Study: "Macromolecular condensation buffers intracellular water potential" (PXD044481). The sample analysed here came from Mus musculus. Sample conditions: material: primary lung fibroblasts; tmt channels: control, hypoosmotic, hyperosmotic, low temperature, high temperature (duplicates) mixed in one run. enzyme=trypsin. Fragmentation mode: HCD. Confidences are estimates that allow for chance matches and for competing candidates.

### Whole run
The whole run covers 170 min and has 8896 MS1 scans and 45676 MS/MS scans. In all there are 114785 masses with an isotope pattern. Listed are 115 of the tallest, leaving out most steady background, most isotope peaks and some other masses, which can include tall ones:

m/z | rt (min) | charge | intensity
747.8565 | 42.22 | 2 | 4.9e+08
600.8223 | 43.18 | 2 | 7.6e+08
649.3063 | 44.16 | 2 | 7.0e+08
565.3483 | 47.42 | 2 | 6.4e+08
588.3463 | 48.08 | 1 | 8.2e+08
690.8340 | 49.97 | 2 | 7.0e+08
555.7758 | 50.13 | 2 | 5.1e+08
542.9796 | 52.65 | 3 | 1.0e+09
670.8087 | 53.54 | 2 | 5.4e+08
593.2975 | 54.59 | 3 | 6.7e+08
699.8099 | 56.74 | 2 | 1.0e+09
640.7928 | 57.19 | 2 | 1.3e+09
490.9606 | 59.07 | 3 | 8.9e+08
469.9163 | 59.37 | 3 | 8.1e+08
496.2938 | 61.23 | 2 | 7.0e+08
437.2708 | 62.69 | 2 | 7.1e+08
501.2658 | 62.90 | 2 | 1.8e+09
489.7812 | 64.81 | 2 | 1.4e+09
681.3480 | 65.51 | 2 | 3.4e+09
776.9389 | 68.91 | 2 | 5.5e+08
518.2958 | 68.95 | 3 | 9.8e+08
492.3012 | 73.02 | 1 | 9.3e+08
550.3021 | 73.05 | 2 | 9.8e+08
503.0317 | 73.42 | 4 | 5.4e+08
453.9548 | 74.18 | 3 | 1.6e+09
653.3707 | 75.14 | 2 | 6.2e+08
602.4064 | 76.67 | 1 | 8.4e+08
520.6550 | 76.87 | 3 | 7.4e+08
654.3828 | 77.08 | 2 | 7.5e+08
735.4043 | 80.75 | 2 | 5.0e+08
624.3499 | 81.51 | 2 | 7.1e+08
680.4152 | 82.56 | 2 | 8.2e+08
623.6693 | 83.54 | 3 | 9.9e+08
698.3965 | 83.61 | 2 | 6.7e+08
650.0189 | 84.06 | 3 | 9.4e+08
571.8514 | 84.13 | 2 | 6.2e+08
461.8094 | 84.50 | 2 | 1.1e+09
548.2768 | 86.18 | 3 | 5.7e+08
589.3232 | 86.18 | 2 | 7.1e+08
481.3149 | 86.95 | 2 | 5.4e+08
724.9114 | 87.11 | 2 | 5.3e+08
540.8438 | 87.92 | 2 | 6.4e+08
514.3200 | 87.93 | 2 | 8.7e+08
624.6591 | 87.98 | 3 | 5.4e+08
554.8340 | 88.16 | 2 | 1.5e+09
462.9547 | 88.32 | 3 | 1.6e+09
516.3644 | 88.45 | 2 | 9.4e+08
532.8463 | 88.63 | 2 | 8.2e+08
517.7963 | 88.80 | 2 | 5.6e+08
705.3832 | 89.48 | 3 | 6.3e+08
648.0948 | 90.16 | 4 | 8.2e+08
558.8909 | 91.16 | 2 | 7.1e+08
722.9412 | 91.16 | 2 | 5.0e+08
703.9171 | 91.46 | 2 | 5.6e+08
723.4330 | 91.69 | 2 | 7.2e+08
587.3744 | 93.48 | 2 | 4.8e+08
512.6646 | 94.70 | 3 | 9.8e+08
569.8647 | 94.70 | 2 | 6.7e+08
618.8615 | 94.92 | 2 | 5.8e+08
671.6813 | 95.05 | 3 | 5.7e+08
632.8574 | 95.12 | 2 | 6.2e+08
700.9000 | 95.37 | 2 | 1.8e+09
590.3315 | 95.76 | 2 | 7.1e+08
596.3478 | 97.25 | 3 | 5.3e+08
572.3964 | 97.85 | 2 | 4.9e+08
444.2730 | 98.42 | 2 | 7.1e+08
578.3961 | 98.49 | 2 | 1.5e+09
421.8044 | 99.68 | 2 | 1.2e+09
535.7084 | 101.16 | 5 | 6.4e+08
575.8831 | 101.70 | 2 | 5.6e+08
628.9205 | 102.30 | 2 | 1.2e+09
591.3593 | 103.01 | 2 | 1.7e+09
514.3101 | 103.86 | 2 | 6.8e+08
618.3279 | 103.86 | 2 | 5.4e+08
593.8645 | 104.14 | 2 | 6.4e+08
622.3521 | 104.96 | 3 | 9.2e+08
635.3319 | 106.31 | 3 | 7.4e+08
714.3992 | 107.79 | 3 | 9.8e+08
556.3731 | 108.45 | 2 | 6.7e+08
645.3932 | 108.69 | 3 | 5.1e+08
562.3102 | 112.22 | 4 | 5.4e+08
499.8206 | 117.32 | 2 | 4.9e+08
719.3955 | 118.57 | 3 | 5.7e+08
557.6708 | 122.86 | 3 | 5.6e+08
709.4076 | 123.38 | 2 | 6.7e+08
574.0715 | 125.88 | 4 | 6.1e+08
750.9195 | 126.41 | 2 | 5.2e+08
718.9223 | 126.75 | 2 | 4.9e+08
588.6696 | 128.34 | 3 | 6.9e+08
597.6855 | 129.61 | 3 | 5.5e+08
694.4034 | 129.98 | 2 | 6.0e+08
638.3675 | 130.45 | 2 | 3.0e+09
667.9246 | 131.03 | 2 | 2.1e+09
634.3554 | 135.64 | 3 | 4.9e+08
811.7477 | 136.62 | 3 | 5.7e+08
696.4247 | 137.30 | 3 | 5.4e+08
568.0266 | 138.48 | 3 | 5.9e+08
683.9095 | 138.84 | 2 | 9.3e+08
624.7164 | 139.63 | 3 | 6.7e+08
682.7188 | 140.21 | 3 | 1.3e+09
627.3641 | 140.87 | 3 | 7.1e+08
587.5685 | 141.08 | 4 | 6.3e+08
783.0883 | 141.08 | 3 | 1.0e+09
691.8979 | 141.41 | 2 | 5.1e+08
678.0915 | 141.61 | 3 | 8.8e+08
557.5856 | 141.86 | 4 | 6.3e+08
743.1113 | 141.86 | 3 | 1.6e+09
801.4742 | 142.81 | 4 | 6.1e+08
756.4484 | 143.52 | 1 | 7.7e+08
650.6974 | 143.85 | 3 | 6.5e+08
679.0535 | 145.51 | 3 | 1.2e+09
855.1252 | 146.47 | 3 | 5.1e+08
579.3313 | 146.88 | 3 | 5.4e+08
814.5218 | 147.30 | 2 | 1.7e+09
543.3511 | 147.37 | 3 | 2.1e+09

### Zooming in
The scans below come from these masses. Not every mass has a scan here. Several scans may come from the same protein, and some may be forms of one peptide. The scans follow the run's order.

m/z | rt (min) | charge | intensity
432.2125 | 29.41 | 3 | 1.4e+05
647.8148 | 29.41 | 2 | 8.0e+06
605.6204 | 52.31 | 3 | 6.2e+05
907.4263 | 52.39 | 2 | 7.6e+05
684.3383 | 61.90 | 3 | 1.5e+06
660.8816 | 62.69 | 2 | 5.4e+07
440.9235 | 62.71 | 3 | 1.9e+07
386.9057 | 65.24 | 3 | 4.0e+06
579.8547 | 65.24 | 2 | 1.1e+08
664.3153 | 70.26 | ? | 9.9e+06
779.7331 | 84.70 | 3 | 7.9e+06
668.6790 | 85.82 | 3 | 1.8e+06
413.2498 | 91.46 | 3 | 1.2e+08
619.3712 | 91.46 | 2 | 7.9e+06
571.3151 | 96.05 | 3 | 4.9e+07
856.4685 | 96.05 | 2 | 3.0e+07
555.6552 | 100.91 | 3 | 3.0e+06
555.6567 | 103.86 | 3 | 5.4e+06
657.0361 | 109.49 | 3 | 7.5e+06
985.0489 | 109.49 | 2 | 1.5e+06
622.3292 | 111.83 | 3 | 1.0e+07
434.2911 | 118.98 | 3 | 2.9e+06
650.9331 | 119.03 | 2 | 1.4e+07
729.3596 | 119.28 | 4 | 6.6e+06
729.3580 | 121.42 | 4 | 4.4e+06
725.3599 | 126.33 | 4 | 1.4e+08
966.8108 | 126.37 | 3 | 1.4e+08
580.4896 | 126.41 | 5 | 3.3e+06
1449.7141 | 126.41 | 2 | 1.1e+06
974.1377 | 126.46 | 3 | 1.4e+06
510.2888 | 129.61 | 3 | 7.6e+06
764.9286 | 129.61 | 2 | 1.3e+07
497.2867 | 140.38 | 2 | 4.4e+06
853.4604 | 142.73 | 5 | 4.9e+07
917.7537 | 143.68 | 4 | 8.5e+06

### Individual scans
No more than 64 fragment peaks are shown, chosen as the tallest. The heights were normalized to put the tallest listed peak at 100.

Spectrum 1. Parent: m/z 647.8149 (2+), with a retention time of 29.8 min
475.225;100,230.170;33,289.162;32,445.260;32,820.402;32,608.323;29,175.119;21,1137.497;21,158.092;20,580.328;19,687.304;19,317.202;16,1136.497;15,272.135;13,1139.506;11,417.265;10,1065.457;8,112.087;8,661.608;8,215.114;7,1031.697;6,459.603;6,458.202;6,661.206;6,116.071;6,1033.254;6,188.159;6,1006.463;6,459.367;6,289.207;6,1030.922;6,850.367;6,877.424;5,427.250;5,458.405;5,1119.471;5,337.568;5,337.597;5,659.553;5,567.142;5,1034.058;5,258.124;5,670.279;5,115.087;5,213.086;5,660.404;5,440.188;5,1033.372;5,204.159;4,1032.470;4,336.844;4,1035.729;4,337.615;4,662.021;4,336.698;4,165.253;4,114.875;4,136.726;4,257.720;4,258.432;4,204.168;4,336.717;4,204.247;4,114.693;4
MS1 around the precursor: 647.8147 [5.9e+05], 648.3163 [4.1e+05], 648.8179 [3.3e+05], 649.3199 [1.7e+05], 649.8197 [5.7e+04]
Candidate peptides:
* [TMT6plex]-SQYPDGEGGR, probability 99%
Protein: Collagen alpha-1(XII) chain (Col12a1, Q60847)
What each peak is: y1 (175.119) | y3 (289.162) | y5 (475.225) | y7 (687.304) | y8 (850.367) | b1 (317.202) | b2 (445.260) | b3 (608.323) | b5 (820.402) | b6 (877.424) | b7 (1006.463) | y1-NH3 (158.092) | y2-NH3 (215.114) | y3-NH3 (272.135) | y5-NH3 (458.202) | y7-NH3 (670.279) | b2-H2O (427.250) | a1 (289.207) | a2 (417.265) | a3 (580.328) | internal-PD (213.086) | imm. R-NH3 (112.087) | cleaved tag (230.170)

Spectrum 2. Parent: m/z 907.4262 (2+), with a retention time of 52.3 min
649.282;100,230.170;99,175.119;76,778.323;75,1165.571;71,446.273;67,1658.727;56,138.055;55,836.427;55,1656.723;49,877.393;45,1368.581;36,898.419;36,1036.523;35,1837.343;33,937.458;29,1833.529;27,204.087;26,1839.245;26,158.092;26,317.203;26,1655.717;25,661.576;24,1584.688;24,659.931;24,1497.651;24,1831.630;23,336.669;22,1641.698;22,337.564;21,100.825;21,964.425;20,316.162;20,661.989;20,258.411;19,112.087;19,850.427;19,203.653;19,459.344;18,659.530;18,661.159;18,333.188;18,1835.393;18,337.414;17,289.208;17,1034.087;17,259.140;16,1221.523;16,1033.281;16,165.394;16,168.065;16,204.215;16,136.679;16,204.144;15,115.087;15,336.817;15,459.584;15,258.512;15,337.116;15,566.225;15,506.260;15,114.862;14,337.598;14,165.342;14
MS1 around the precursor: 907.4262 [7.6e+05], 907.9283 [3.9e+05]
Candidate peptides:
* [TMT6plex]-SGC[Carbamidomethyl]DEVSSTSELGTR, probability 99%
Protein: Zinc finger protein 106 (Znf106, O88466)
What each peak is: y1 (175.119) | y3 (333.188) | y4 (446.273) | y8 (850.427) | y9 (937.458) | y10 (1036.523) | y11 (1165.571) | y14 (1497.651) | b1 (317.203) | b4 (649.282) | b5 (778.323) | b6 (877.393) | b7 (964.425) | b11 (1368.581) | y1-NH3 (158.092) | y2-NH3 (259.140) | y3-NH3 (316.162) | b10-H2O (1221.523) | a1 (289.208) | a3 (506.260) | prec-H2O++ (898.419) | imm. R-NH3 (112.087) | cleaved tag (230.170)

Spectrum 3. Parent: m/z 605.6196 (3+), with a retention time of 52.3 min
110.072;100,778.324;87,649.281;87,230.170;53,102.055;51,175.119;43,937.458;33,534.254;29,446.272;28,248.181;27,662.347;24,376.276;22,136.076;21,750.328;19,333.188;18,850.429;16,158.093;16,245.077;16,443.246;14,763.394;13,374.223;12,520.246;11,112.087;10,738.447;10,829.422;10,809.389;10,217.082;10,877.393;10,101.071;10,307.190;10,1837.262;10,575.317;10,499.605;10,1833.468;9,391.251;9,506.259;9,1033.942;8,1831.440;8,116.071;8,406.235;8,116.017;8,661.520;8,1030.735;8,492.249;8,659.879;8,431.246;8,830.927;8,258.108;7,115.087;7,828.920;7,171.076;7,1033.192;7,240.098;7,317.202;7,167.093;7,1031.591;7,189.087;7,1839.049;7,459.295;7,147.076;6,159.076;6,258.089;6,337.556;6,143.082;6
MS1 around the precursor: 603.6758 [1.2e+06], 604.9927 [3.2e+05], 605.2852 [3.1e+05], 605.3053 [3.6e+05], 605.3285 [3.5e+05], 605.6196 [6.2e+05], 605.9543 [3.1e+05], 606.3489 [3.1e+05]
Candidate peptides:
* [TMT6plex]-SGC[Carbamidomethyl]DEVSSTSELGTR picked at isotope +1, probability 99%
Protein: Zinc finger protein 106 (Znf106, O88466)
What each peak is: y1 (175.119) | y3 (333.188) | y4 (446.272) | y5 (575.317) | y6 (662.347) | y7 (763.394) | y8 (850.429) | y9 (937.458) | b1 (317.202) | b2 (374.223) | b3 (534.254) | b4 (649.281) | b5 (778.324) | b6 (877.393) | y1-NH3 (158.093) | a3 (506.259) | a5 (750.328) | internal-GT (159.076) | internal-ST-H2O (171.076) | internal-ST (189.087) | internal-SE (217.082) | internal-DE (245.077) | imm. E (102.055) | imm. R-NH3 (112.087) | cleaved tag (230.170)

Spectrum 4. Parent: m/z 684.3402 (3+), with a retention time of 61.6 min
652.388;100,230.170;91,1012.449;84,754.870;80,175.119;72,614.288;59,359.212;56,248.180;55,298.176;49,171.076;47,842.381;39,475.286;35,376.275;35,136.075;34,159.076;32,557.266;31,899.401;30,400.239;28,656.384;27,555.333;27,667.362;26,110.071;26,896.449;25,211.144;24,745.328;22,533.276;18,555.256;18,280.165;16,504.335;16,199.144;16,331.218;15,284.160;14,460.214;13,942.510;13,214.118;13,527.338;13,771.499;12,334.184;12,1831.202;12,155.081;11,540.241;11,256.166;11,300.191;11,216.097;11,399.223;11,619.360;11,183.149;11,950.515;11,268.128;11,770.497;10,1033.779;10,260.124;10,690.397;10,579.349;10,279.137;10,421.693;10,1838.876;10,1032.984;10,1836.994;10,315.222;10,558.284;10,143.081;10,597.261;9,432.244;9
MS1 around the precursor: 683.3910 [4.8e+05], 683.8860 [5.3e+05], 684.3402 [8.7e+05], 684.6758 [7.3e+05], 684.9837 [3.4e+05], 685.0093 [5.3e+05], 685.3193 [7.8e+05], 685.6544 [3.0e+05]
Candidate peptides:
* [TMT6plex]-TGTP[Oxidation]GLP[Oxidation]GPP[Oxidation]GPMGPP[Oxidation]GDR, probability 65%
* anything else, probability 35%
Protein: Collagen alpha-1(XII) chain (Col12a1, Q60847), if the peptide is right
What each peak is: y1 (175.119) | y4 (460.214) | y5 (557.266) | y5++ (279.137) | y6 (614.288) | y7 (745.328) | y8 (842.381) | y8++ (421.693) | y9 (899.401) | y10 (1012.449) | y11++ (555.256) | b1 (331.218) | b8 (942.510) | y5-NH3 (540.241) | y6-NH3 (597.261) | internal-P[Oxidation]GP (268.128) | internal-P[Oxidation]GL (284.160) | cleaved tag (230.170)

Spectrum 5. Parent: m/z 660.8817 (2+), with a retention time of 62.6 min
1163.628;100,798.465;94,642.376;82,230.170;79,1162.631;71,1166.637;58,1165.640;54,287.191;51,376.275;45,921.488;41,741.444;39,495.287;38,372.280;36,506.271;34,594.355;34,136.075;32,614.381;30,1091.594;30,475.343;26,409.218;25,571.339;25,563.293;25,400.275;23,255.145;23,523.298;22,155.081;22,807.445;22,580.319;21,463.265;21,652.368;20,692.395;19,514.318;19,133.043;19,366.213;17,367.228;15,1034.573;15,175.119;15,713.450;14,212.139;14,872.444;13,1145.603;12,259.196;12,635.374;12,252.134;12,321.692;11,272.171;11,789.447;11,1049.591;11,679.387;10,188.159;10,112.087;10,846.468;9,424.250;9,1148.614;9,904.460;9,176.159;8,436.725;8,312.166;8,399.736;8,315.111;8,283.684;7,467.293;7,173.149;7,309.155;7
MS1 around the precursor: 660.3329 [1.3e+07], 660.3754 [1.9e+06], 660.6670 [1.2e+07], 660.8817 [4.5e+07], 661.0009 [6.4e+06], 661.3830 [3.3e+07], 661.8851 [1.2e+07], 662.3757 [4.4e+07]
Candidate peptides:
* [TMT6plex]-GINGAVGPPGPR, probability 99%
Protein: Collagen alpha-1(XII) chain (Col12a1, Q60847)
What each peak is: y1 (175.119) | y2 (272.171) | y5 (523.298) | y6 (580.319) | y7 (679.387) | y9 (807.445) | y10 (921.488) | y11 (1034.573) | b1 (287.191) | b2 (400.275) | b3 (514.318) | b4 (571.339) | b5 (642.376) | b6 (741.444) | b7 (798.465) | b10 (1049.591) | y2-NH3 (255.145) | y3-NH3 (312.166) | y4-NH3 (409.218) | y5-NH3 (506.271) | y6-NH3 (563.293) | y10-NH3 (904.460) | a1 (259.196) | a2 (372.280) | a5 (614.381) | a6 (713.450) | prec-NH3++ (652.368) | internal-GP (155.081) | internal-GPP (252.134) | internal-GPPG (309.155) | imm. R-NH3 (112.087) | cleaved tag (230.170)
Probable second peptide in the scan: [TMT6plex]-HGAVYDTC[Carbamidomethyl]GPGC[Carbamidomethyl]VK[TMT6plex], 3+, precursor 660.33. Ions: y1 (376.275) | b2 (424.250) | y2 (475.343) | b3 (495.287) | b4 (594.355) | y3 (635.374) | y4 (692.395) | y5 (789.447) | y6 (846.468) | b6 (872.444)

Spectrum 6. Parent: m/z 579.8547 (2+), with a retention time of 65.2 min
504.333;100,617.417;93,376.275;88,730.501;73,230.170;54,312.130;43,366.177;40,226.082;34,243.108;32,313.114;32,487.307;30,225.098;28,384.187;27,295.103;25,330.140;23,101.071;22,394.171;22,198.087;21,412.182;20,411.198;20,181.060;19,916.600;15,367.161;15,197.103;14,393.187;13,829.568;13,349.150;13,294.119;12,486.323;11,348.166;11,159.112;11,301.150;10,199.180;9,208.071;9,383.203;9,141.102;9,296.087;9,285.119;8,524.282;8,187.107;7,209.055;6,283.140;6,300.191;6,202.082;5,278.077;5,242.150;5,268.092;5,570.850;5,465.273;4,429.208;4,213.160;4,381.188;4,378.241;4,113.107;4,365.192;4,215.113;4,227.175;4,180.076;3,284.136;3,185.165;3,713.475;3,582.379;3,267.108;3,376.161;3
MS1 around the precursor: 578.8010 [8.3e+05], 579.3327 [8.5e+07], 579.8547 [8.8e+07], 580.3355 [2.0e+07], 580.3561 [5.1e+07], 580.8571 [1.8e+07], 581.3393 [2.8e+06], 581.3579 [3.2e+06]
Candidate peptides:
* QNSVLLQK[TMT6plex], probability 99%
Protein: Collagen alpha-1(XII) chain (Col12a1, Q60847)
What each peak is: y1 (376.275) | y2 (504.333) | y3 (617.417) | y4 (730.501) | y5 (829.568) | y6 (916.600) | b2 (243.108) | b3 (330.140) | b4 (429.208) | y2-H2O (486.323) | y2-NH3 (487.307) | y4-NH3 (713.475) | b2-H2O (225.098) | b2-NH3 (226.082) | b3-H2O (312.130) | b3-NH3 (313.114) | b4-H2O (411.198) | b4-NH3 (412.182) | b5-H2O (524.282) | a1 (101.071) | a2 (215.113) | prec-H2O++ (570.850) | internal-SV-CO (159.112) | internal-VL-CO (185.165) | internal-SV (187.107) | internal-LL-CO (199.180) | internal-NS (202.082) | internal-VL (213.160) | internal-LL (227.175) | internal-LQ (242.150) | internal-NSV-H2O (283.140) | internal-SVL (300.191) | internal-NSV (301.150) | cleaved tag (230.170)

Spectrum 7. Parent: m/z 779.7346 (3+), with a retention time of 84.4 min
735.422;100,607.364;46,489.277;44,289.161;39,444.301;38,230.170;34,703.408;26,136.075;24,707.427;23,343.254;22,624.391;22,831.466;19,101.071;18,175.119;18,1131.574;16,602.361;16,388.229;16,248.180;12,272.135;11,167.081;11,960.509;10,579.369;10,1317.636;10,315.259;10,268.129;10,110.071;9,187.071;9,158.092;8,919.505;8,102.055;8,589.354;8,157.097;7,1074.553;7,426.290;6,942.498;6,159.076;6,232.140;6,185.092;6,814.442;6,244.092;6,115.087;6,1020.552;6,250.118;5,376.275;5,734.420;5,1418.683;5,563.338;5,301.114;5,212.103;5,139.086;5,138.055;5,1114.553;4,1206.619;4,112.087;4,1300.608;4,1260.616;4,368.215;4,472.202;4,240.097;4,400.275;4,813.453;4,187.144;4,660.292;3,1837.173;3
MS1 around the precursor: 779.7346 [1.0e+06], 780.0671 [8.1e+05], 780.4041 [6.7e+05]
Candidate peptides:
* [TMT6plex]-ITYQPSTGEGNEQTITVGGR, probability 99%
Protein: Collagen alpha-1(XII) chain (Col12a1, Q60847)
What each peak is: y1 (175.119) | y2 (232.140) | y3 (289.161) | y4 (388.229) | y5 (489.277) | y6 (602.361) | y7 (703.408) | y8 (831.466) | y9 (960.509) | y10 (1074.553) | y11 (1131.574) | y12 (1260.616) | y13 (1317.636) | y14 (1418.683) | b1 (343.254) | b2 (444.301) | b3 (607.364) | b4 (735.422) | b6 (919.505) | b7 (1020.552) | b9 (1206.619) | y1-NH3 (158.092) | y3-NH3 (272.135) | y8-H2O (813.453) | y8-NH3 (814.442) | y9-H2O (942.498) | y11-NH3 (1114.553) | y13-NH3 (1300.608) | b2-H2O (426.290) | b3-H2O (589.354) | a1 (315.259) | a3 (579.369) | a4 (707.427) | internal-VG (157.097) | internal-TG (159.076) | internal-PS-H2O (167.081) | internal-PS (185.092) | internal-GE (187.071) | internal-NE (244.092) | internal-EGN (301.114) | internal-PSTGE (472.202) | imm. Q (101.071) | imm. E (102.055) | imm. R-NH3 (112.087) | imm. Y (136.075) | cleaved tag (230.170)

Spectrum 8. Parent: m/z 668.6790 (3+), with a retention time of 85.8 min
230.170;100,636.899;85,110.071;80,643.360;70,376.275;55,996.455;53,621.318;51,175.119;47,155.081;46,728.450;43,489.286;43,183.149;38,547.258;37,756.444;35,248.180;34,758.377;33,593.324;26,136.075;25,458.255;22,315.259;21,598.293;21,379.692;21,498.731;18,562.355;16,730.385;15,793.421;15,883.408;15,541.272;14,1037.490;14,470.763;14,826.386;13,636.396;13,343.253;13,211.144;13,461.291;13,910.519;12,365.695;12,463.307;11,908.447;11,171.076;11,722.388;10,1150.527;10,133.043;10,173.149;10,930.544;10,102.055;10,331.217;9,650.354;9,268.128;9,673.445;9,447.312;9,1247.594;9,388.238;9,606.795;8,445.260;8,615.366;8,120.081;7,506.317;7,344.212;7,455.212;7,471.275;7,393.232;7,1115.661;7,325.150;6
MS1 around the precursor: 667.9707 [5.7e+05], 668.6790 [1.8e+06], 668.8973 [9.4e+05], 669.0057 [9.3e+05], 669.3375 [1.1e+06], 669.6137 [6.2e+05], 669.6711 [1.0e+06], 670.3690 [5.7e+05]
Candidate peptides:
* [TMT6plex]-TGTPGLPGPP[Oxidation]GPMGPPGDR picked at isotope +1, probability 99%
Protein: Collagen alpha-1(XII) chain (Col12a1, Q60847)
What each peak is: y1 (175.119) | y5 (541.272) | y6 (598.293) | y8 (826.386) | y9 (883.408) | y10 (996.455) | y10++ (498.731) | y11++ (547.258) | y12 (1150.527) | b1 (331.217) | b2 (388.238) | b3 (489.286) | b5 (643.360) | b6 (756.444) | b8 (910.519) | b3-H2O (471.275) | a3 (461.291) | a5 (615.366) | a6 (728.450) | internal-GPP[Oxidation] (268.128) | internal-GPP[Oxidation]G (325.150) | cleaved tag (230.170)

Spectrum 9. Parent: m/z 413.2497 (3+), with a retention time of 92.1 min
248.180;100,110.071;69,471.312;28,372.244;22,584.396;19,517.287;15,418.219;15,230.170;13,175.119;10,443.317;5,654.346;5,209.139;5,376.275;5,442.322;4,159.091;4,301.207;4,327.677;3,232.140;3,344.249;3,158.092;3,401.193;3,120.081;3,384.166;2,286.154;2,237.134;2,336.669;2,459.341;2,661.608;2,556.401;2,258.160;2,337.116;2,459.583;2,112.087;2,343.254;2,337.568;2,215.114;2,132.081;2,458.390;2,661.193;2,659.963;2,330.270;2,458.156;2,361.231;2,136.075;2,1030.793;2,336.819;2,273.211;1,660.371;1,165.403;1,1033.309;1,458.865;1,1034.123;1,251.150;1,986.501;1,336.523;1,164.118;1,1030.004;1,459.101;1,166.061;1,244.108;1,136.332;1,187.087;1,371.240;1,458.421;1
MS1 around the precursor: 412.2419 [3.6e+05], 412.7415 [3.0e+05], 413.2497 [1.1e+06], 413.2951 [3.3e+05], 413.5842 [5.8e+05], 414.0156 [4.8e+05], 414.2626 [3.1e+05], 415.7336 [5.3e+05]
Candidate peptides:
* [TMT6plex]-AAVLHVWGR, probability 99%
Protein: Integrin alpha-7 (Itga7, Q61738)
What each peak is: y1 (175.119) | y2 (232.140) | y3 (418.219) | y4 (517.287) | y5 (654.346) | y5++ (327.677) | b1 (301.207) | b2 (372.244) | b3 (471.312) | b4 (584.396) | b5++ (361.231) | y1-NH3 (158.092) | y2-NH3 (215.114) | y3-NH3 (401.193) | a1 (273.211) | a2 (344.249) | a3 (443.317) | a4 (556.401) | internal-HV-CO (209.139) | internal-HV (237.134) | internal-WG (244.108) | internal-LH (251.150) | internal-VW-CO (258.160) | internal-VW (286.154) | imm. H (110.071) | imm. R-NH3 (112.087) | imm. W (159.091) | cleaved tag (230.170)

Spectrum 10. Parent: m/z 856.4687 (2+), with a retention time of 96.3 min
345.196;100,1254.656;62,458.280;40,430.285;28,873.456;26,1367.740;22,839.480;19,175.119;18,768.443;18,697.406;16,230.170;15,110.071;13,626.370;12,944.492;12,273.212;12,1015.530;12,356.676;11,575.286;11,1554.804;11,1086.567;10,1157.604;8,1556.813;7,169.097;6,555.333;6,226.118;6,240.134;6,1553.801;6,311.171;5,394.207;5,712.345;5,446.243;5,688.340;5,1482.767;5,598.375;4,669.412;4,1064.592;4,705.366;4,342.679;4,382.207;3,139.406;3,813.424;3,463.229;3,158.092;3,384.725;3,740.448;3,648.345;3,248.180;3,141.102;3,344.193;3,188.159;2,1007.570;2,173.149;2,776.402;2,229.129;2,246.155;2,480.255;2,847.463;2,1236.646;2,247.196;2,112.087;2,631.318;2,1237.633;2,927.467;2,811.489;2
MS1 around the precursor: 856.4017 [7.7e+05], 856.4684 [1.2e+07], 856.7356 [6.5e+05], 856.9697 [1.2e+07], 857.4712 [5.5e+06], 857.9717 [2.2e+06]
Candidate peptides:
* [TMT6plex]-DLPAAAAPAGPASFAR, probability 99%
Protein: 6-phosphogluconolactonase (Pgls, Q9CQ60)
What each peak is: y1 (175.119) | y2 (246.155) | y4 (480.255) | y6 (648.345) | y7 (705.366) | y8 (776.402) | y9 (873.456) | y10 (944.492) | y11 (1015.530) | y12 (1086.567) | y13 (1157.604) | y14 (1254.656) | y15 (1367.740) | b1 (345.196) | b2 (458.280) | b3 (555.333) | b4 (626.370) | b5 (697.406) | b6 (768.443) | b7 (839.480) | b9 (1007.570) | b10 (1064.592) | y1-NH3 (158.092) | y2-NH3 (229.129) | y4-NH3 (463.229) | y6-NH3 (631.318) | y7-NH3 (688.340) | y10-NH3 (927.467) | y14-H2O (1236.646) | y14-NH3 (1237.633) | a2 (430.285) | a4 (598.375) | a5 (669.412) | a6 (740.448) | a7 (811.489) | prec-H2O++ (847.463) | internal-PA-CO (141.102) | internal-PA (169.097) | internal-PAG (226.118) | internal-PAA (240.134) | internal-PAAA (311.171) | internal-PAAAA (382.207) | internal-PAGPA (394.207) | imm. R-NH3 (112.087) | cleaved tag (230.170)

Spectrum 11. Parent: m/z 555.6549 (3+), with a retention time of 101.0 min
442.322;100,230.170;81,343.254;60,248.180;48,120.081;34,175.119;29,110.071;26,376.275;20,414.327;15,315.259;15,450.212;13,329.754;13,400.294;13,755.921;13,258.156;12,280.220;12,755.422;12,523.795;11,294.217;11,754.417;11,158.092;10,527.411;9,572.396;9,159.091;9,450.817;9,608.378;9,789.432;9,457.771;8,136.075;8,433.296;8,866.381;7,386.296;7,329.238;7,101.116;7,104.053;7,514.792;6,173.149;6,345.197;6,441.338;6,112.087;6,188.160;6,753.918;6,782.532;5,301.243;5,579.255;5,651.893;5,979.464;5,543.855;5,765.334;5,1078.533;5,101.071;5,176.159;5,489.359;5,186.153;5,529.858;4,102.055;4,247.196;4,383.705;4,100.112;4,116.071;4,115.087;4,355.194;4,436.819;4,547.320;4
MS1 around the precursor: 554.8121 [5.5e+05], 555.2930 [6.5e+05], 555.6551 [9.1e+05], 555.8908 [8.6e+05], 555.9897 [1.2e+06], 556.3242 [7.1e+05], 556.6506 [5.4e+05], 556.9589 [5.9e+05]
Candidate peptides:
* [TMT6plex]-K[TMT6plex]VLTWESGMR, probability 99%
Protein: Collagen alpha-1(XII) chain (Col12a1, Q60847)
What each peak is: y1 (175.119) | y4 (450.212) | y5 (579.255) | y6 (765.334) | y7 (866.381) | y8 (979.464) | y9 (1078.533) | b1++ (294.217) | b3++ (400.294) | b4++ (450.817) | b5++ (543.855) | b6++ (608.378) | b7++ (651.893) | y1-NH3 (158.092) | imm. E (102.055) | imm. M (104.053) | imm. R-NH3 (112.087) | imm. W (159.091) | cleaved tag (230.170)

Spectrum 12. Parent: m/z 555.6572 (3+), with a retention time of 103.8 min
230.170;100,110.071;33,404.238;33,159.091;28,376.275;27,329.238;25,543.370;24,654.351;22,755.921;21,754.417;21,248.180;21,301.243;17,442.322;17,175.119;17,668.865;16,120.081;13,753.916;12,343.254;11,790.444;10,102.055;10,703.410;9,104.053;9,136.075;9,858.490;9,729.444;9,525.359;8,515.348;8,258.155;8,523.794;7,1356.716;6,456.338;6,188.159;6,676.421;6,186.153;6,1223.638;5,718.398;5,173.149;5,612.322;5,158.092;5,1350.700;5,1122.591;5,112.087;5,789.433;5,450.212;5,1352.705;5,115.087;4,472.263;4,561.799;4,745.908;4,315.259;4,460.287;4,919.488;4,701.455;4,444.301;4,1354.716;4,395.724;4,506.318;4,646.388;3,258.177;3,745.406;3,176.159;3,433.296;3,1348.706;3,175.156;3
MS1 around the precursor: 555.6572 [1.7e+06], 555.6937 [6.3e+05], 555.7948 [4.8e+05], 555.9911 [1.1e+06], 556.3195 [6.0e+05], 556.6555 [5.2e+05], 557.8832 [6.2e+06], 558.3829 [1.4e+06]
Candidate peptides:
* [TMT6plex]-VLTWESGMRK[TMT6plex], probability 99%
Protein: Collagen alpha-1(XII) chain (Col12a1, Q60847)
What each peak is: y1 (376.275) | y5++ (404.238) | y7 (1122.591) | y7++ (561.799) | y8 (1223.638) | y8++ (612.322) | y9++ (668.865) | b1 (329.238) | b2 (442.322) | b3 (543.370) | b4 (729.444) | b5 (858.490) | y2-NH3 (515.348) | y2-NH3++ (258.177) | y3-NH3 (646.388) | y4-NH3 (703.410) | y5-NH3 (790.444) | y5-NH3++ (395.724) | y6-NH3 (919.488) | b3-H2O (525.359) | a1 (301.243) | a4 (701.455) | imm. E (102.055) | imm. M (104.053) | imm. R-NH3 (112.087) | imm. W (159.091) | cleaved tag (230.170)

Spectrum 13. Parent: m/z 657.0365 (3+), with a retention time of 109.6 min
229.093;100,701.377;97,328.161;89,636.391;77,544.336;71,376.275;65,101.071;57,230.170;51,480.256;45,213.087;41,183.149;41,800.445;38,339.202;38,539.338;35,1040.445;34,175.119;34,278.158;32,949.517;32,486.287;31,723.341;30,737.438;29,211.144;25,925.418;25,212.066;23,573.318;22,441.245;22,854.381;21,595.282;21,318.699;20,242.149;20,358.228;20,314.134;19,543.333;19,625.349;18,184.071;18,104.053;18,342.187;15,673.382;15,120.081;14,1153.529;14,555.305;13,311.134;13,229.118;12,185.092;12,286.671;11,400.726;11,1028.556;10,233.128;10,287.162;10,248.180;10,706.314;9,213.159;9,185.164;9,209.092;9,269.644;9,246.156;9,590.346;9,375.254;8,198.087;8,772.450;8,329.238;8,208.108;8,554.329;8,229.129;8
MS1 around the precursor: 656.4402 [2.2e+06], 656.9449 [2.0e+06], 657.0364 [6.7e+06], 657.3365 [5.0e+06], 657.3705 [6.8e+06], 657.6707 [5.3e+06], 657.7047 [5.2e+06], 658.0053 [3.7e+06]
Candidate peptides:
* NNVILQPLQPDTPYK[TMT6plex], probability 99%
Protein: Collagen alpha-1(XII) chain (Col12a1, Q60847)
What each peak is: y1 (376.275) | y2 (539.338) | y3 (636.391) | y3++ (318.699) | y4 (737.438) | y6 (949.517) | b2 (229.093) | b3 (328.161) | b4 (441.245) | b5 (554.329) | b2-NH3 (212.066) | b3-NH3 (311.134) | internal-PDT (314.134) | internal-LQP (339.202) | imm. Q (101.071) | cleaved tag (230.170)

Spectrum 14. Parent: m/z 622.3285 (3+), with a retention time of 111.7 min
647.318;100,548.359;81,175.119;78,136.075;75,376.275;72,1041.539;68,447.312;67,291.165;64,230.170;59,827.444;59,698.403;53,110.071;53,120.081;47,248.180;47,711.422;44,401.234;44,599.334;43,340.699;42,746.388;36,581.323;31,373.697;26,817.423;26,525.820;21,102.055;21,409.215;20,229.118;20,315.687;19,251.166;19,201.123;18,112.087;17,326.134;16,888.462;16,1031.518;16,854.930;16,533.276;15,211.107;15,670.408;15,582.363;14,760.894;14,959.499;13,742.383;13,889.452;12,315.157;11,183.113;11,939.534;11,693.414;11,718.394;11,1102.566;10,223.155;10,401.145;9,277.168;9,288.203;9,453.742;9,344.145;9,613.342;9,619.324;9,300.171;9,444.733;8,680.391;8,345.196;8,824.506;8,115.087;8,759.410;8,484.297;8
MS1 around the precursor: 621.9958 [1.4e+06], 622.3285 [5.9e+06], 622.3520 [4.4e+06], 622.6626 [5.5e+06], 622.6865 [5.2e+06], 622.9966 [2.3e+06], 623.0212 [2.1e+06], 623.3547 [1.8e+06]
Candidate peptides:
* [TMT6plex]-DSTNVAAAFEEAVRR, probability 99%
Protein: Ras-related protein Rab-9A (Rab9a, Q9R0M6)
What each peak is: y1 (175.119) | y4++ (251.166) | y5++ (315.687) | y6 (759.410) | y7++ (453.742) | y14++ (760.894) | b1 (345.196) | b3 (533.276) | b4 (647.318) | b5 (746.388) | b6 (817.423) | b7 (888.462) | b8 (959.499) | y4-NH3 (484.297) | y5-NH3 (613.342) | y6-NH3 (742.383) | y7-NH3 (889.452) | y7-H2O++ (444.733) | y9-NH3 (1031.518) | y10-NH3 (1102.566) | a4 (619.324) | a5 (718.394) | imm. E (102.055) | imm. R-NH3 (112.087) | imm. F (120.081) | cleaved tag (230.170)
Probable second peptide in the scan: [TMT6plex]-GNPTVEVDLYTAK[TMT6plex], 3+, precursor 622.35. Ions: y1 (376.275) | b2 (401.234) | y2 (447.312) | y3 (548.359) | b4 (599.334) | b5 (698.403) | y4 (711.422) | y5 (824.506) | b6 (827.444) | y6 (939.534) | b8 (1041.539)

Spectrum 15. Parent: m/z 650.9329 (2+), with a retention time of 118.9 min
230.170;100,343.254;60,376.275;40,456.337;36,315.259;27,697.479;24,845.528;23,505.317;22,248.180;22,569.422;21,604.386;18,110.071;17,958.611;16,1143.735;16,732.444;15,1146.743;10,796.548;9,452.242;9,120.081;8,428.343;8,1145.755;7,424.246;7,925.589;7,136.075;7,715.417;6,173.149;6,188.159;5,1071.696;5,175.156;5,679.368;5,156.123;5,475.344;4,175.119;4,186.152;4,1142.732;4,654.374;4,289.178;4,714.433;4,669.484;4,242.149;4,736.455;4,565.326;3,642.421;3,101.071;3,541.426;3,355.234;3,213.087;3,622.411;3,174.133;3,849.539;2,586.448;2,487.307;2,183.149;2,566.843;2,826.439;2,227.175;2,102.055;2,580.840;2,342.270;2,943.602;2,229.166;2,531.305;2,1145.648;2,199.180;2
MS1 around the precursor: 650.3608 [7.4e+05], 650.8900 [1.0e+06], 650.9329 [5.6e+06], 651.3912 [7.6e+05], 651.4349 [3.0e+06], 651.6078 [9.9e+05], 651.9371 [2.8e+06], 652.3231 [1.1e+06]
Candidate peptides:
* [TMT6plex]-LILQVEK[TMT6plex], probability 99%
Protein: Receptor-type tyrosine-protein phosphatase kappa (Ptprk, P35822)
What each peak is: y1 (376.275) | y2 (505.317) | y3 (604.386) | y4 (732.444) | y5 (845.528) | y6 (958.611) | b1 (343.254) | b2 (456.337) | b3 (569.422) | b4 (697.479) | b5 (796.548) | b6 (925.589) | y2-H2O (487.307) | y4-H2O (714.433) | y4-NH3 (715.417) | a1 (315.259) | a2 (428.343) | a3 (541.426) | a4 (669.484) | prec-NH3++ (642.421) | internal-IL-CO (199.180) | internal-IL (227.175) | internal-LQ (242.149) | internal-ILQ (355.234) | imm. Q (101.071) | imm. E (102.055) | cleaved tag (230.170)

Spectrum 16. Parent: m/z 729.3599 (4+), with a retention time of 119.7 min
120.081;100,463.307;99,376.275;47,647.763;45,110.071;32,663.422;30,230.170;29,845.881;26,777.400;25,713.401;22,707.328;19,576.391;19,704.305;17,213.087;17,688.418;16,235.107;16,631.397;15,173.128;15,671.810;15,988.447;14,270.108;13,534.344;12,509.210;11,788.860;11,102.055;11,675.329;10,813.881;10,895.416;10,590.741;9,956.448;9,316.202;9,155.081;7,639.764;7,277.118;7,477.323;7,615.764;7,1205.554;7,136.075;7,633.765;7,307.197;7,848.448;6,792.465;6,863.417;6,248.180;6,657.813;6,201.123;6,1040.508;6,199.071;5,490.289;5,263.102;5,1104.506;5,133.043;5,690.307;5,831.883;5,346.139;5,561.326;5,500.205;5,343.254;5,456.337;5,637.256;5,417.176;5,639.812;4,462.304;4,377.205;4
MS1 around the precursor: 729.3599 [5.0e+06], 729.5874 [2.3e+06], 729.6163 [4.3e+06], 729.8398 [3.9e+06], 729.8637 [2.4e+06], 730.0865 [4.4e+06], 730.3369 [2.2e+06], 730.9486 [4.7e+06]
Candidate peptides:
* [TMT6plex]-M[Oxidation]IATDPDDTHAYNVADFESLSK[TMT6plex], probability 99%
Protein: Collagen alpha-1(XII) chain (Col12a1, Q60847)
What each peak is: y1 (376.275) | y2 (463.307) | y3 (576.391) | y4 (663.422) | y5 (792.465) | b1 (377.205) | b2 (490.289) | b3 (561.326) | b5 (777.400) | b8 (1104.506) | b9 (1205.554) | b10++ (671.810) | b11++ (707.328) | b12++ (788.860) | b13++ (845.881) | b14++ (895.416) | b16++ (988.447) | b5-CH4SO (713.401) | b8-CH4SO (1040.508) | internal-SL-CO (173.128) | internal-SL (201.123) | internal-DP (213.087) | internal-AY (235.107) | internal-DF (263.102) | internal-FE (277.118) | internal-PDDTHA (637.256) | imm. E (102.055) | imm. H (110.071) | imm. F (120.081) | imm. Y (136.075) | cleaved tag (230.170)

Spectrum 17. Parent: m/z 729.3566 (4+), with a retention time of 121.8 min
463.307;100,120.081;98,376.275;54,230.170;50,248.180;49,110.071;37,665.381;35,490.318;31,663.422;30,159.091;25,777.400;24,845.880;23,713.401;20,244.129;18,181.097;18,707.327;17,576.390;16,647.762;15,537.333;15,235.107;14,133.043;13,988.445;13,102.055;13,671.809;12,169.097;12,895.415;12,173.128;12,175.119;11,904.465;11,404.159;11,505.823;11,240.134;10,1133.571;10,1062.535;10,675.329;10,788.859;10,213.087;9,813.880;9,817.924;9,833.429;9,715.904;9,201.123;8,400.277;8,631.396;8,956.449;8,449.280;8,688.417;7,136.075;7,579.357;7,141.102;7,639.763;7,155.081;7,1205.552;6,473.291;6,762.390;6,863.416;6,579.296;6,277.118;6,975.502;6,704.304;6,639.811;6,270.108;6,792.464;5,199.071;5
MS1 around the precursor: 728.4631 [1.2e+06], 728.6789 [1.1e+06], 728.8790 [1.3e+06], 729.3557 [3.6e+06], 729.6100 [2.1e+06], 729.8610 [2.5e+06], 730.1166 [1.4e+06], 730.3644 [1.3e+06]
The same precursor as scan 16, but 2 min later. Shared peaks include that scan's b13++, b14++, b16++, y1, y2, y3, y4 and y5.
Candidate peptides:
* [TMT6plex]-M[Oxidation]IATDPDDTHAYNVADFESLSK[TMT6plex], probability 99%
Protein: Collagen alpha-1(XII) chain (Col12a1, Q60847)
What each peak is: y1 (376.275) | y2 (463.307) | y3 (576.390) | y4 (663.422) | y5 (792.464) | b5 (777.400) | b9 (1205.552) | b10++ (671.809) | b11++ (707.327) | b12++ (788.859) | b13++ (845.880) | b14++ (895.415) | b16++ (988.445) | b5-CH4SO (713.401) | internal-SL-CO (173.128) | internal-SL (201.123) | internal-DP (213.087) | internal-AY (235.107) | internal-FE (277.118) | imm. E (102.055) | imm. H (110.071) | imm. F (120.081) | imm. Y (136.075) | cleaved tag (230.170)

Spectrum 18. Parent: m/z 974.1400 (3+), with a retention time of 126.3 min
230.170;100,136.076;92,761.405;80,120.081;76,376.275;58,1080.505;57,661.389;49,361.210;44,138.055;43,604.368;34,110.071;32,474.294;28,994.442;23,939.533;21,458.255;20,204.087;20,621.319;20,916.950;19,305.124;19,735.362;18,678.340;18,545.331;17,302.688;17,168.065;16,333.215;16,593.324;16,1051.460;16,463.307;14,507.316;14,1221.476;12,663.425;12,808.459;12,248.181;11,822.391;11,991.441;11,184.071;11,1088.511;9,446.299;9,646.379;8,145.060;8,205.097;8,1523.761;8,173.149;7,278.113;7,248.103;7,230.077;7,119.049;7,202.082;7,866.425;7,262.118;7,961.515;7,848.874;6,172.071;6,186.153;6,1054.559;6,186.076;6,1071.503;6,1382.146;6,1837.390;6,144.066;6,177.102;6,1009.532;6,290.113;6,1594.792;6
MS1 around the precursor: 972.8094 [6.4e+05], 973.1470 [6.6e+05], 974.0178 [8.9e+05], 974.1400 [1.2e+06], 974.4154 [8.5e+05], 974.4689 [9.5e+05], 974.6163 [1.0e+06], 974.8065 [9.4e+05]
Candidate peptides: none found

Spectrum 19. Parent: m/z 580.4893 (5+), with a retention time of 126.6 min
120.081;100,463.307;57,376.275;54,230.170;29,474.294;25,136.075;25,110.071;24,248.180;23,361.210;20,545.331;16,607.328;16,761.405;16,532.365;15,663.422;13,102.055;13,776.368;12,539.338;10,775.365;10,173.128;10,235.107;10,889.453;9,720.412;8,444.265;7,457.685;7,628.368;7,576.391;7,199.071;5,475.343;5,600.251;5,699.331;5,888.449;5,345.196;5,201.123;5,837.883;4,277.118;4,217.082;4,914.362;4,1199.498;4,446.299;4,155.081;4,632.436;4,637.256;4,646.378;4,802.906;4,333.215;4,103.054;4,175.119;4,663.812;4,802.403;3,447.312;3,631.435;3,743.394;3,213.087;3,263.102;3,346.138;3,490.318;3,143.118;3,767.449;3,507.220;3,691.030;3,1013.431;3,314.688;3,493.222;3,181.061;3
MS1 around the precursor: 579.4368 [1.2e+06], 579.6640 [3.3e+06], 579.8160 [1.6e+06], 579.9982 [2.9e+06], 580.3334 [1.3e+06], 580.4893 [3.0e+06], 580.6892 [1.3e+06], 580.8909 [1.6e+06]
Relative to scan 17, the neutral mass is about 15.99 Da lighter. The peaks in common include scan 17's y1, y2, y3 and y4. Moved by the same mass, divided by the ion's charge: that scan's b5 to 761.405, b10++ to 663.812, b11++ to 699.331, b13++ to 837.883.
Candidate peptides:
* [TMT6plex]-MIATDPDDTHAYNVADFESLSK[TMT6plex], probability 99%
Protein: Collagen alpha-1(XII) chain (Col12a1, Q60847)
What each peak is: y1 (376.275) | y2 (463.307) | y3 (576.391) | y4 (663.422) | b1 (361.210) | b2 (474.294) | b3 (545.331) | b4 (646.378) | b5 (761.405) | b10++ (663.812) | b11++ (699.331) | b13++ (837.883) | b4-H2O (628.368) | b5-H2O (743.394) | a1 (333.215) | a2 (446.299) | internal-SL-CO (173.128) | internal-TD-H2O (199.071) | internal-SL (201.123) | internal-DP (213.087) | internal-TD (217.082) | internal-AY (235.107) | internal-DF (263.102) | internal-FE (277.118) | internal-PDDTHA (637.256) | imm. E (102.055) | imm. H (110.071) | imm. F (120.081) | imm. Y (136.075) | cleaved tag (230.170)

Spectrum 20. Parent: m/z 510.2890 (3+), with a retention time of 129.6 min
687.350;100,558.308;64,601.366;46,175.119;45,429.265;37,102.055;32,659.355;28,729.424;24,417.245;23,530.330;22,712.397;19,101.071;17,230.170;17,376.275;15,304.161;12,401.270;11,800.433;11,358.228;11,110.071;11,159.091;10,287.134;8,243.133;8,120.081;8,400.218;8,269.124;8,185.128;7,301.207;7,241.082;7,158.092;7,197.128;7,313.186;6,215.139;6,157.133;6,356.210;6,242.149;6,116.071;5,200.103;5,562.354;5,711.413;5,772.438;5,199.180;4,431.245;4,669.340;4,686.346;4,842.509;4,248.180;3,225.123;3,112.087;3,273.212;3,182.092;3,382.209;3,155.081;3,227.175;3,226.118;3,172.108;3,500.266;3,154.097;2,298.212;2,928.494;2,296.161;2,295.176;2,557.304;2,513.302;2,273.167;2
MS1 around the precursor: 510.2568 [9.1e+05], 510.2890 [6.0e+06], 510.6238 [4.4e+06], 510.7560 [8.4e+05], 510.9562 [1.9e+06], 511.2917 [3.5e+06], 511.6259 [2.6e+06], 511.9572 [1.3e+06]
Candidate peptides:
* [TMT6plex]-AGAEELQALLER, probability 99%
Protein: E3 ubiquitin-protein ligase UBR3 (Ubr3, Q5U430)
What each peak is: y1 (175.119) | y2 (304.161) | y3 (417.245) | y4 (530.330) | y5 (601.366) | y6 (729.424) | y7 (842.509) | b1 (301.207) | b2 (358.228) | b3 (429.265) | b4 (558.308) | b5 (687.350) | b6 (800.433) | b7 (928.494) | y1-NH3 (158.092) | y2-NH3 (287.134) | y3-NH3 (400.218) | y4-NH3 (513.302) | y6-H2O (711.413) | y6-NH3 (712.397) | y6-H2O++ (356.210) | b5-H2O (669.340) | a1 (273.212) | a3 (401.270) | a5 (659.355) | a6 (772.438) | internal-AL-CO (157.133) | internal-QA-CO (172.108) | internal-AL (185.128) | internal-LL-CO (199.180) | internal-QA (200.103) | internal-EL-CO (215.139) | internal-EL-H2O (225.123) | internal-LL (227.175) | internal-LQ (242.149) | internal-EL (243.133) | internal-ALL (298.212) | internal-LQA (313.186) | imm. Q (101.071) | imm. E (102.055) | imm. R-NH3 (112.087) | cleaved tag (230.170)

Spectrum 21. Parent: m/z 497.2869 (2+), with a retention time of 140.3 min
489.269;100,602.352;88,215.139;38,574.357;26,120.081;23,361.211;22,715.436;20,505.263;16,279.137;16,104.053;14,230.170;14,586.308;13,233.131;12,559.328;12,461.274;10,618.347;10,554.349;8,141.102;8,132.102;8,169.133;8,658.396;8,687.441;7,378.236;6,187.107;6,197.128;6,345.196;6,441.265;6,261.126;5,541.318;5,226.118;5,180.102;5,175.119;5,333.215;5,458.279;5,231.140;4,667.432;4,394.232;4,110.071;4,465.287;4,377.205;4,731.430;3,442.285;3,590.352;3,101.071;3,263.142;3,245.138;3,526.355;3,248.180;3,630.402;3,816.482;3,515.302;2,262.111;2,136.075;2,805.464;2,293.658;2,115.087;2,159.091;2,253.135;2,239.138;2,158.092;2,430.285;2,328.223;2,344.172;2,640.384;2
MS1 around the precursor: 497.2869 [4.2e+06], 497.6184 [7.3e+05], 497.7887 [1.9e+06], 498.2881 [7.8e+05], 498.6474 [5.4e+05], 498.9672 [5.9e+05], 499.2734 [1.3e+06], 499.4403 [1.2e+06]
Candidate peptides: unknown

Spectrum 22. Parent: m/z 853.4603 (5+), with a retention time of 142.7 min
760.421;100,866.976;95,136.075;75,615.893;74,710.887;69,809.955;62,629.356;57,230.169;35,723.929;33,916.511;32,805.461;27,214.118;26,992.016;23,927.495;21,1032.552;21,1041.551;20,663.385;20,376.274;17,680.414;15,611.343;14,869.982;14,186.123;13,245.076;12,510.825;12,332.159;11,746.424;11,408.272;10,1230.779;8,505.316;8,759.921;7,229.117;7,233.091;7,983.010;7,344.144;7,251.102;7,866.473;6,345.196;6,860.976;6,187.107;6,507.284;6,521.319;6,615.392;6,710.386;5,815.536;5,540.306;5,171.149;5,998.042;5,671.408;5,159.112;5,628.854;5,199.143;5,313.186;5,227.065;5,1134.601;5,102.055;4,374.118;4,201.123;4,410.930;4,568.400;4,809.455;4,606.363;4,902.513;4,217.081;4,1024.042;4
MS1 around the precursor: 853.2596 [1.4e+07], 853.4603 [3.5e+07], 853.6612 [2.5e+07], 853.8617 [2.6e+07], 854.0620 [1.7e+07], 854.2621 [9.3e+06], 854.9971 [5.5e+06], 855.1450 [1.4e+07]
Candidate peptides:
* [TMT6plex]-DLK[TMT6plex]PETDYVVNVYSVVEDEYSEPLK[TMT6plex]GTEK[TMT6plex] picked at isotope +1, probability 99%
Protein: Collagen alpha-1(XII) chain (Col12a1, Q60847)
What each peak is: y1 (376.274) | y2 (505.316) | y3 (606.363) | y4 (663.385) | y5++ (510.825) | y7 (1230.779) | y7++ (615.893) | y7+++ (410.930) | y8++ (680.414) | y9++ (723.929) | y10++ (805.461) | y11++ (869.982) | y12++ (927.495) | y13++ (992.016) | y16++ (1134.601) | b1 (345.196) | b3 (815.536) | b3++ (408.272) | b5++ (521.319) | b7++ (629.356) | b8++ (710.887) | b9++ (760.421) | b10++ (809.955) | b11++ (866.976) | b12++ (916.511) | b13++ (998.042) | b14++ (1041.551) | y8-H2O++ (671.408) | y11-H2O++ (860.976) | y13-H2O++ (983.010) | b14-H2O++ (1032.552) | internal-SV-CO (159.112) | internal-VV-CO (171.149) | internal-VN-CO (186.123) | internal-SV (187.107) | internal-VV (199.143) | internal-VE-CO (201.123) | internal-VN (214.118) | internal-TD (217.081) | internal-ED-H2O (227.065) | internal-VE (229.117) | internal-YS-H2O (233.091) | internal-ED (245.076) | internal-YS (251.102) | internal-VVN (313.186) | internal-VED (344.144) | internal-EDE (374.118) | internal-LK[TMT6plex]P (568.400) | imm. E (102.055) | imm. Y (136.075) | cleaved tag (230.169)

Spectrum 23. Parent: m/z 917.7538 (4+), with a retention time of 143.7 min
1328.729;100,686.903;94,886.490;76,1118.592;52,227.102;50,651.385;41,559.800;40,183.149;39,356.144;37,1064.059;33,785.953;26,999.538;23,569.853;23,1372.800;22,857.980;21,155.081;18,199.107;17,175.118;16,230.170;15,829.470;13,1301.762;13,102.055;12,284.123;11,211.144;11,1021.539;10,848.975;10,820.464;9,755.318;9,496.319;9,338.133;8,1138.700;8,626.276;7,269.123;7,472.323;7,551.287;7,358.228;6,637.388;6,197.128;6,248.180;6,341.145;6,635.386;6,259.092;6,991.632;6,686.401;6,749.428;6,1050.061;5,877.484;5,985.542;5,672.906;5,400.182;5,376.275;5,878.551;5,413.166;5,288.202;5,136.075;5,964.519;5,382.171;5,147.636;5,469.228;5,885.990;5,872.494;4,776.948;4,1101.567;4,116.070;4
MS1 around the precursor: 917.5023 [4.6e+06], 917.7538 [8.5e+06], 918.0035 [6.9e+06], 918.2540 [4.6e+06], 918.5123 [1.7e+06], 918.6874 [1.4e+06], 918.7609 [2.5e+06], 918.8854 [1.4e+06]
Candidate peptides:
* [TMT6plex]-QYK[TMT6plex]LFYAPTSGGPEELVPIPGNTNYAILR picked at isotope +1, probability 99%
Protein: Collagen alpha-1(XII) chain (Col12a1, Q60847)
What each peak is: y1 (175.118) | y2 (288.202) | y4 (472.323) | y5 (635.386) | y6 (749.428) | y8 (964.519) | y9 (1021.539) | y10 (1118.592) | y10++ (559.800) | y12 (1328.729) | b1 (358.228) | b3 (878.551) | b4 (991.632) | b4++ (496.319) | b5 (1138.700) | b5++ (569.853) | b6 (1301.762) | b6++ (651.385) | b7 (1372.800) | b7++ (686.903) | b9++ (785.953) | b10++ (829.470) | b11++ (857.980) | b12++ (886.490) | b14++ (999.538) | b15++ (1064.059) | y10-NH3 (1101.567) | y10-NH3++ (551.287) | b9-H2O++ (776.948) | b10-H2O++ (820.464) | b11-H2O++ (848.975) | b12-H2O++ (877.484) | internal-GP (155.081) | internal-PI-CO (183.149) | internal-VP (197.128) | internal-PT (199.107) | internal-PI (211.144) | internal-PE (227.102) | internal-EE (259.092) | internal-PGN (269.123) | internal-GPE (284.123) | internal-PEE-H2O (338.133) | internal-GGPE (341.145) | internal-PEE (356.144) | internal-PTSGG (400.182) | internal-GPEE (413.166) | internal-PEEL (469.228) | imm. E (102.055) | imm. Y (136.075) | cleaved tag (230.170)

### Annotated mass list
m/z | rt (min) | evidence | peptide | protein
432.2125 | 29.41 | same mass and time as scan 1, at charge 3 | [TMT6plex]-SQYPDGEGGR | Col12a1
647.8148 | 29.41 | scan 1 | [TMT6plex]-SQYPDGEGGR | Col12a1
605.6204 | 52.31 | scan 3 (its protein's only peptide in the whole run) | [TMT6plex]-SGC[Carbamidomethyl]DEVSSTSELGTR picked at isotope +1 | Znf106 (rests on one peptide)
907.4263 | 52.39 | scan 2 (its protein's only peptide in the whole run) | [TMT6plex]-SGC[Carbamidomethyl]DEVSSTSELGTR | Znf106 (rests on one peptide)
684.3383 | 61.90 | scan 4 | [TMT6plex]-TGTP[Oxidation]GLP[Oxidation]GPP[Oxidation]GPMGPP[Oxidation]GDR (uncertain) | Col12a1, if the peptide is right
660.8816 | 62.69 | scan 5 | [TMT6plex]-GINGAVGPPGPR | Col12a1
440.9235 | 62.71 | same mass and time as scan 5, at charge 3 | [TMT6plex]-GINGAVGPPGPR | Col12a1
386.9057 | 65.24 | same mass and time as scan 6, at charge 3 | QNSVLLQK[TMT6plex] | Col12a1
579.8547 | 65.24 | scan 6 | QNSVLLQK[TMT6plex] | Col12a1
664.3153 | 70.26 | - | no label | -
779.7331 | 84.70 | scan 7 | [TMT6plex]-ITYQPSTGEGNEQTITVGGR | Col12a1
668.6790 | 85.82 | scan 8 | [TMT6plex]-TGTPGLPGPP[Oxidation]GPMGPPGDR picked at isotope +1 | Col12a1
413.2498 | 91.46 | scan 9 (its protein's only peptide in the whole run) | [TMT6plex]-AAVLHVWGR | Itga7 (rests on one peptide)
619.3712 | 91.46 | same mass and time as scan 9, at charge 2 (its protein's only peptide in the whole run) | [TMT6plex]-AAVLHVWGR | Itga7 (rests on one peptide)
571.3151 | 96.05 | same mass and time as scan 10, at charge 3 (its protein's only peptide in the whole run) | [TMT6plex]-DLPAAAAPAGPASFAR | Pgls (rests on one peptide)
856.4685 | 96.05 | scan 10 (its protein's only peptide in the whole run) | [TMT6plex]-DLPAAAAPAGPASFAR | Pgls (rests on one peptide)
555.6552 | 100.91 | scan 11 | [TMT6plex]-K[TMT6plex]VLTWESGMR | Col12a1
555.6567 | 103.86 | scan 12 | [TMT6plex]-VLTWESGMRK[TMT6plex] | Col12a1
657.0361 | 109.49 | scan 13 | NNVILQPLQPDTPYK[TMT6plex] | Col12a1
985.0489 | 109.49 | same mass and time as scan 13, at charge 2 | NNVILQPLQPDTPYK[TMT6plex] | Col12a1
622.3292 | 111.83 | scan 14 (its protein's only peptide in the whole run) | [TMT6plex]-DSTNVAAAFEEAVRR | Rab9a (rests on one peptide)
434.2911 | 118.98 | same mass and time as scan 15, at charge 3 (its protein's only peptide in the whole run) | [TMT6plex]-LILQVEK[TMT6plex] | Ptprk (rests on one peptide)
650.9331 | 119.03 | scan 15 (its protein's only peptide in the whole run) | [TMT6plex]-LILQVEK[TMT6plex] | Ptprk (rests on one peptide)
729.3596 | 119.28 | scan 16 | [TMT6plex]-M[Oxidation]IATDPDDTHAYNVADFESLSK[TMT6plex] | Col12a1
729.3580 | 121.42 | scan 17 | [TMT6plex]-M[Oxidation]IATDPDDTHAYNVADFESLSK[TMT6plex] | Col12a1
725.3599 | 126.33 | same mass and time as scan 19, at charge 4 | [TMT6plex]-MIATDPDDTHAYNVADFESLSK[TMT6plex] | Col12a1
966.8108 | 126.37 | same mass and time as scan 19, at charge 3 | [TMT6plex]-MIATDPDDTHAYNVADFESLSK[TMT6plex] | Col12a1
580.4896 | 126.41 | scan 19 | [TMT6plex]-MIATDPDDTHAYNVADFESLSK[TMT6plex] | Col12a1
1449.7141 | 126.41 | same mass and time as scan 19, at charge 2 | [TMT6plex]-MIATDPDDTHAYNVADFESLSK[TMT6plex] | Col12a1
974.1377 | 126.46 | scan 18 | no label | -
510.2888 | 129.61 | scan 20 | [TMT6plex]-AGAEELQALLER | Ubr3
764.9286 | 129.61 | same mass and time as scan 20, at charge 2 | [TMT6plex]-AGAEELQALLER | Ubr3
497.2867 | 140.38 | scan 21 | no label | -
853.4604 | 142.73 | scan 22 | [TMT6plex]-DLK[TMT6plex]PETDYVVNVYSVVEDEYSEPLK[TMT6plex]GTEK[TMT6plex] picked at isotope +1 | Col12a1
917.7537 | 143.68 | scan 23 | [TMT6plex]-QYK[TMT6plex]LFYAPTSGGPEELVPIPGNTNYAILR picked at isotope +1 | Col12a1

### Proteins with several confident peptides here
- Scans 1, 5, 6, 7, 8, 11, 12, 13, 16, 17, 19, 22 and 23: 11 peptides of Collagen alpha-1(XII) chain (Col12a1, Q60847). These scans cover residues 1345-1366, 1443-1471, 1787-1814, 1827-1836, 1875-1903, 2080-2094, 2415-2425, 2770-2781 and 2825-2843 of its 3120 residues. Scan 4 may belong here too.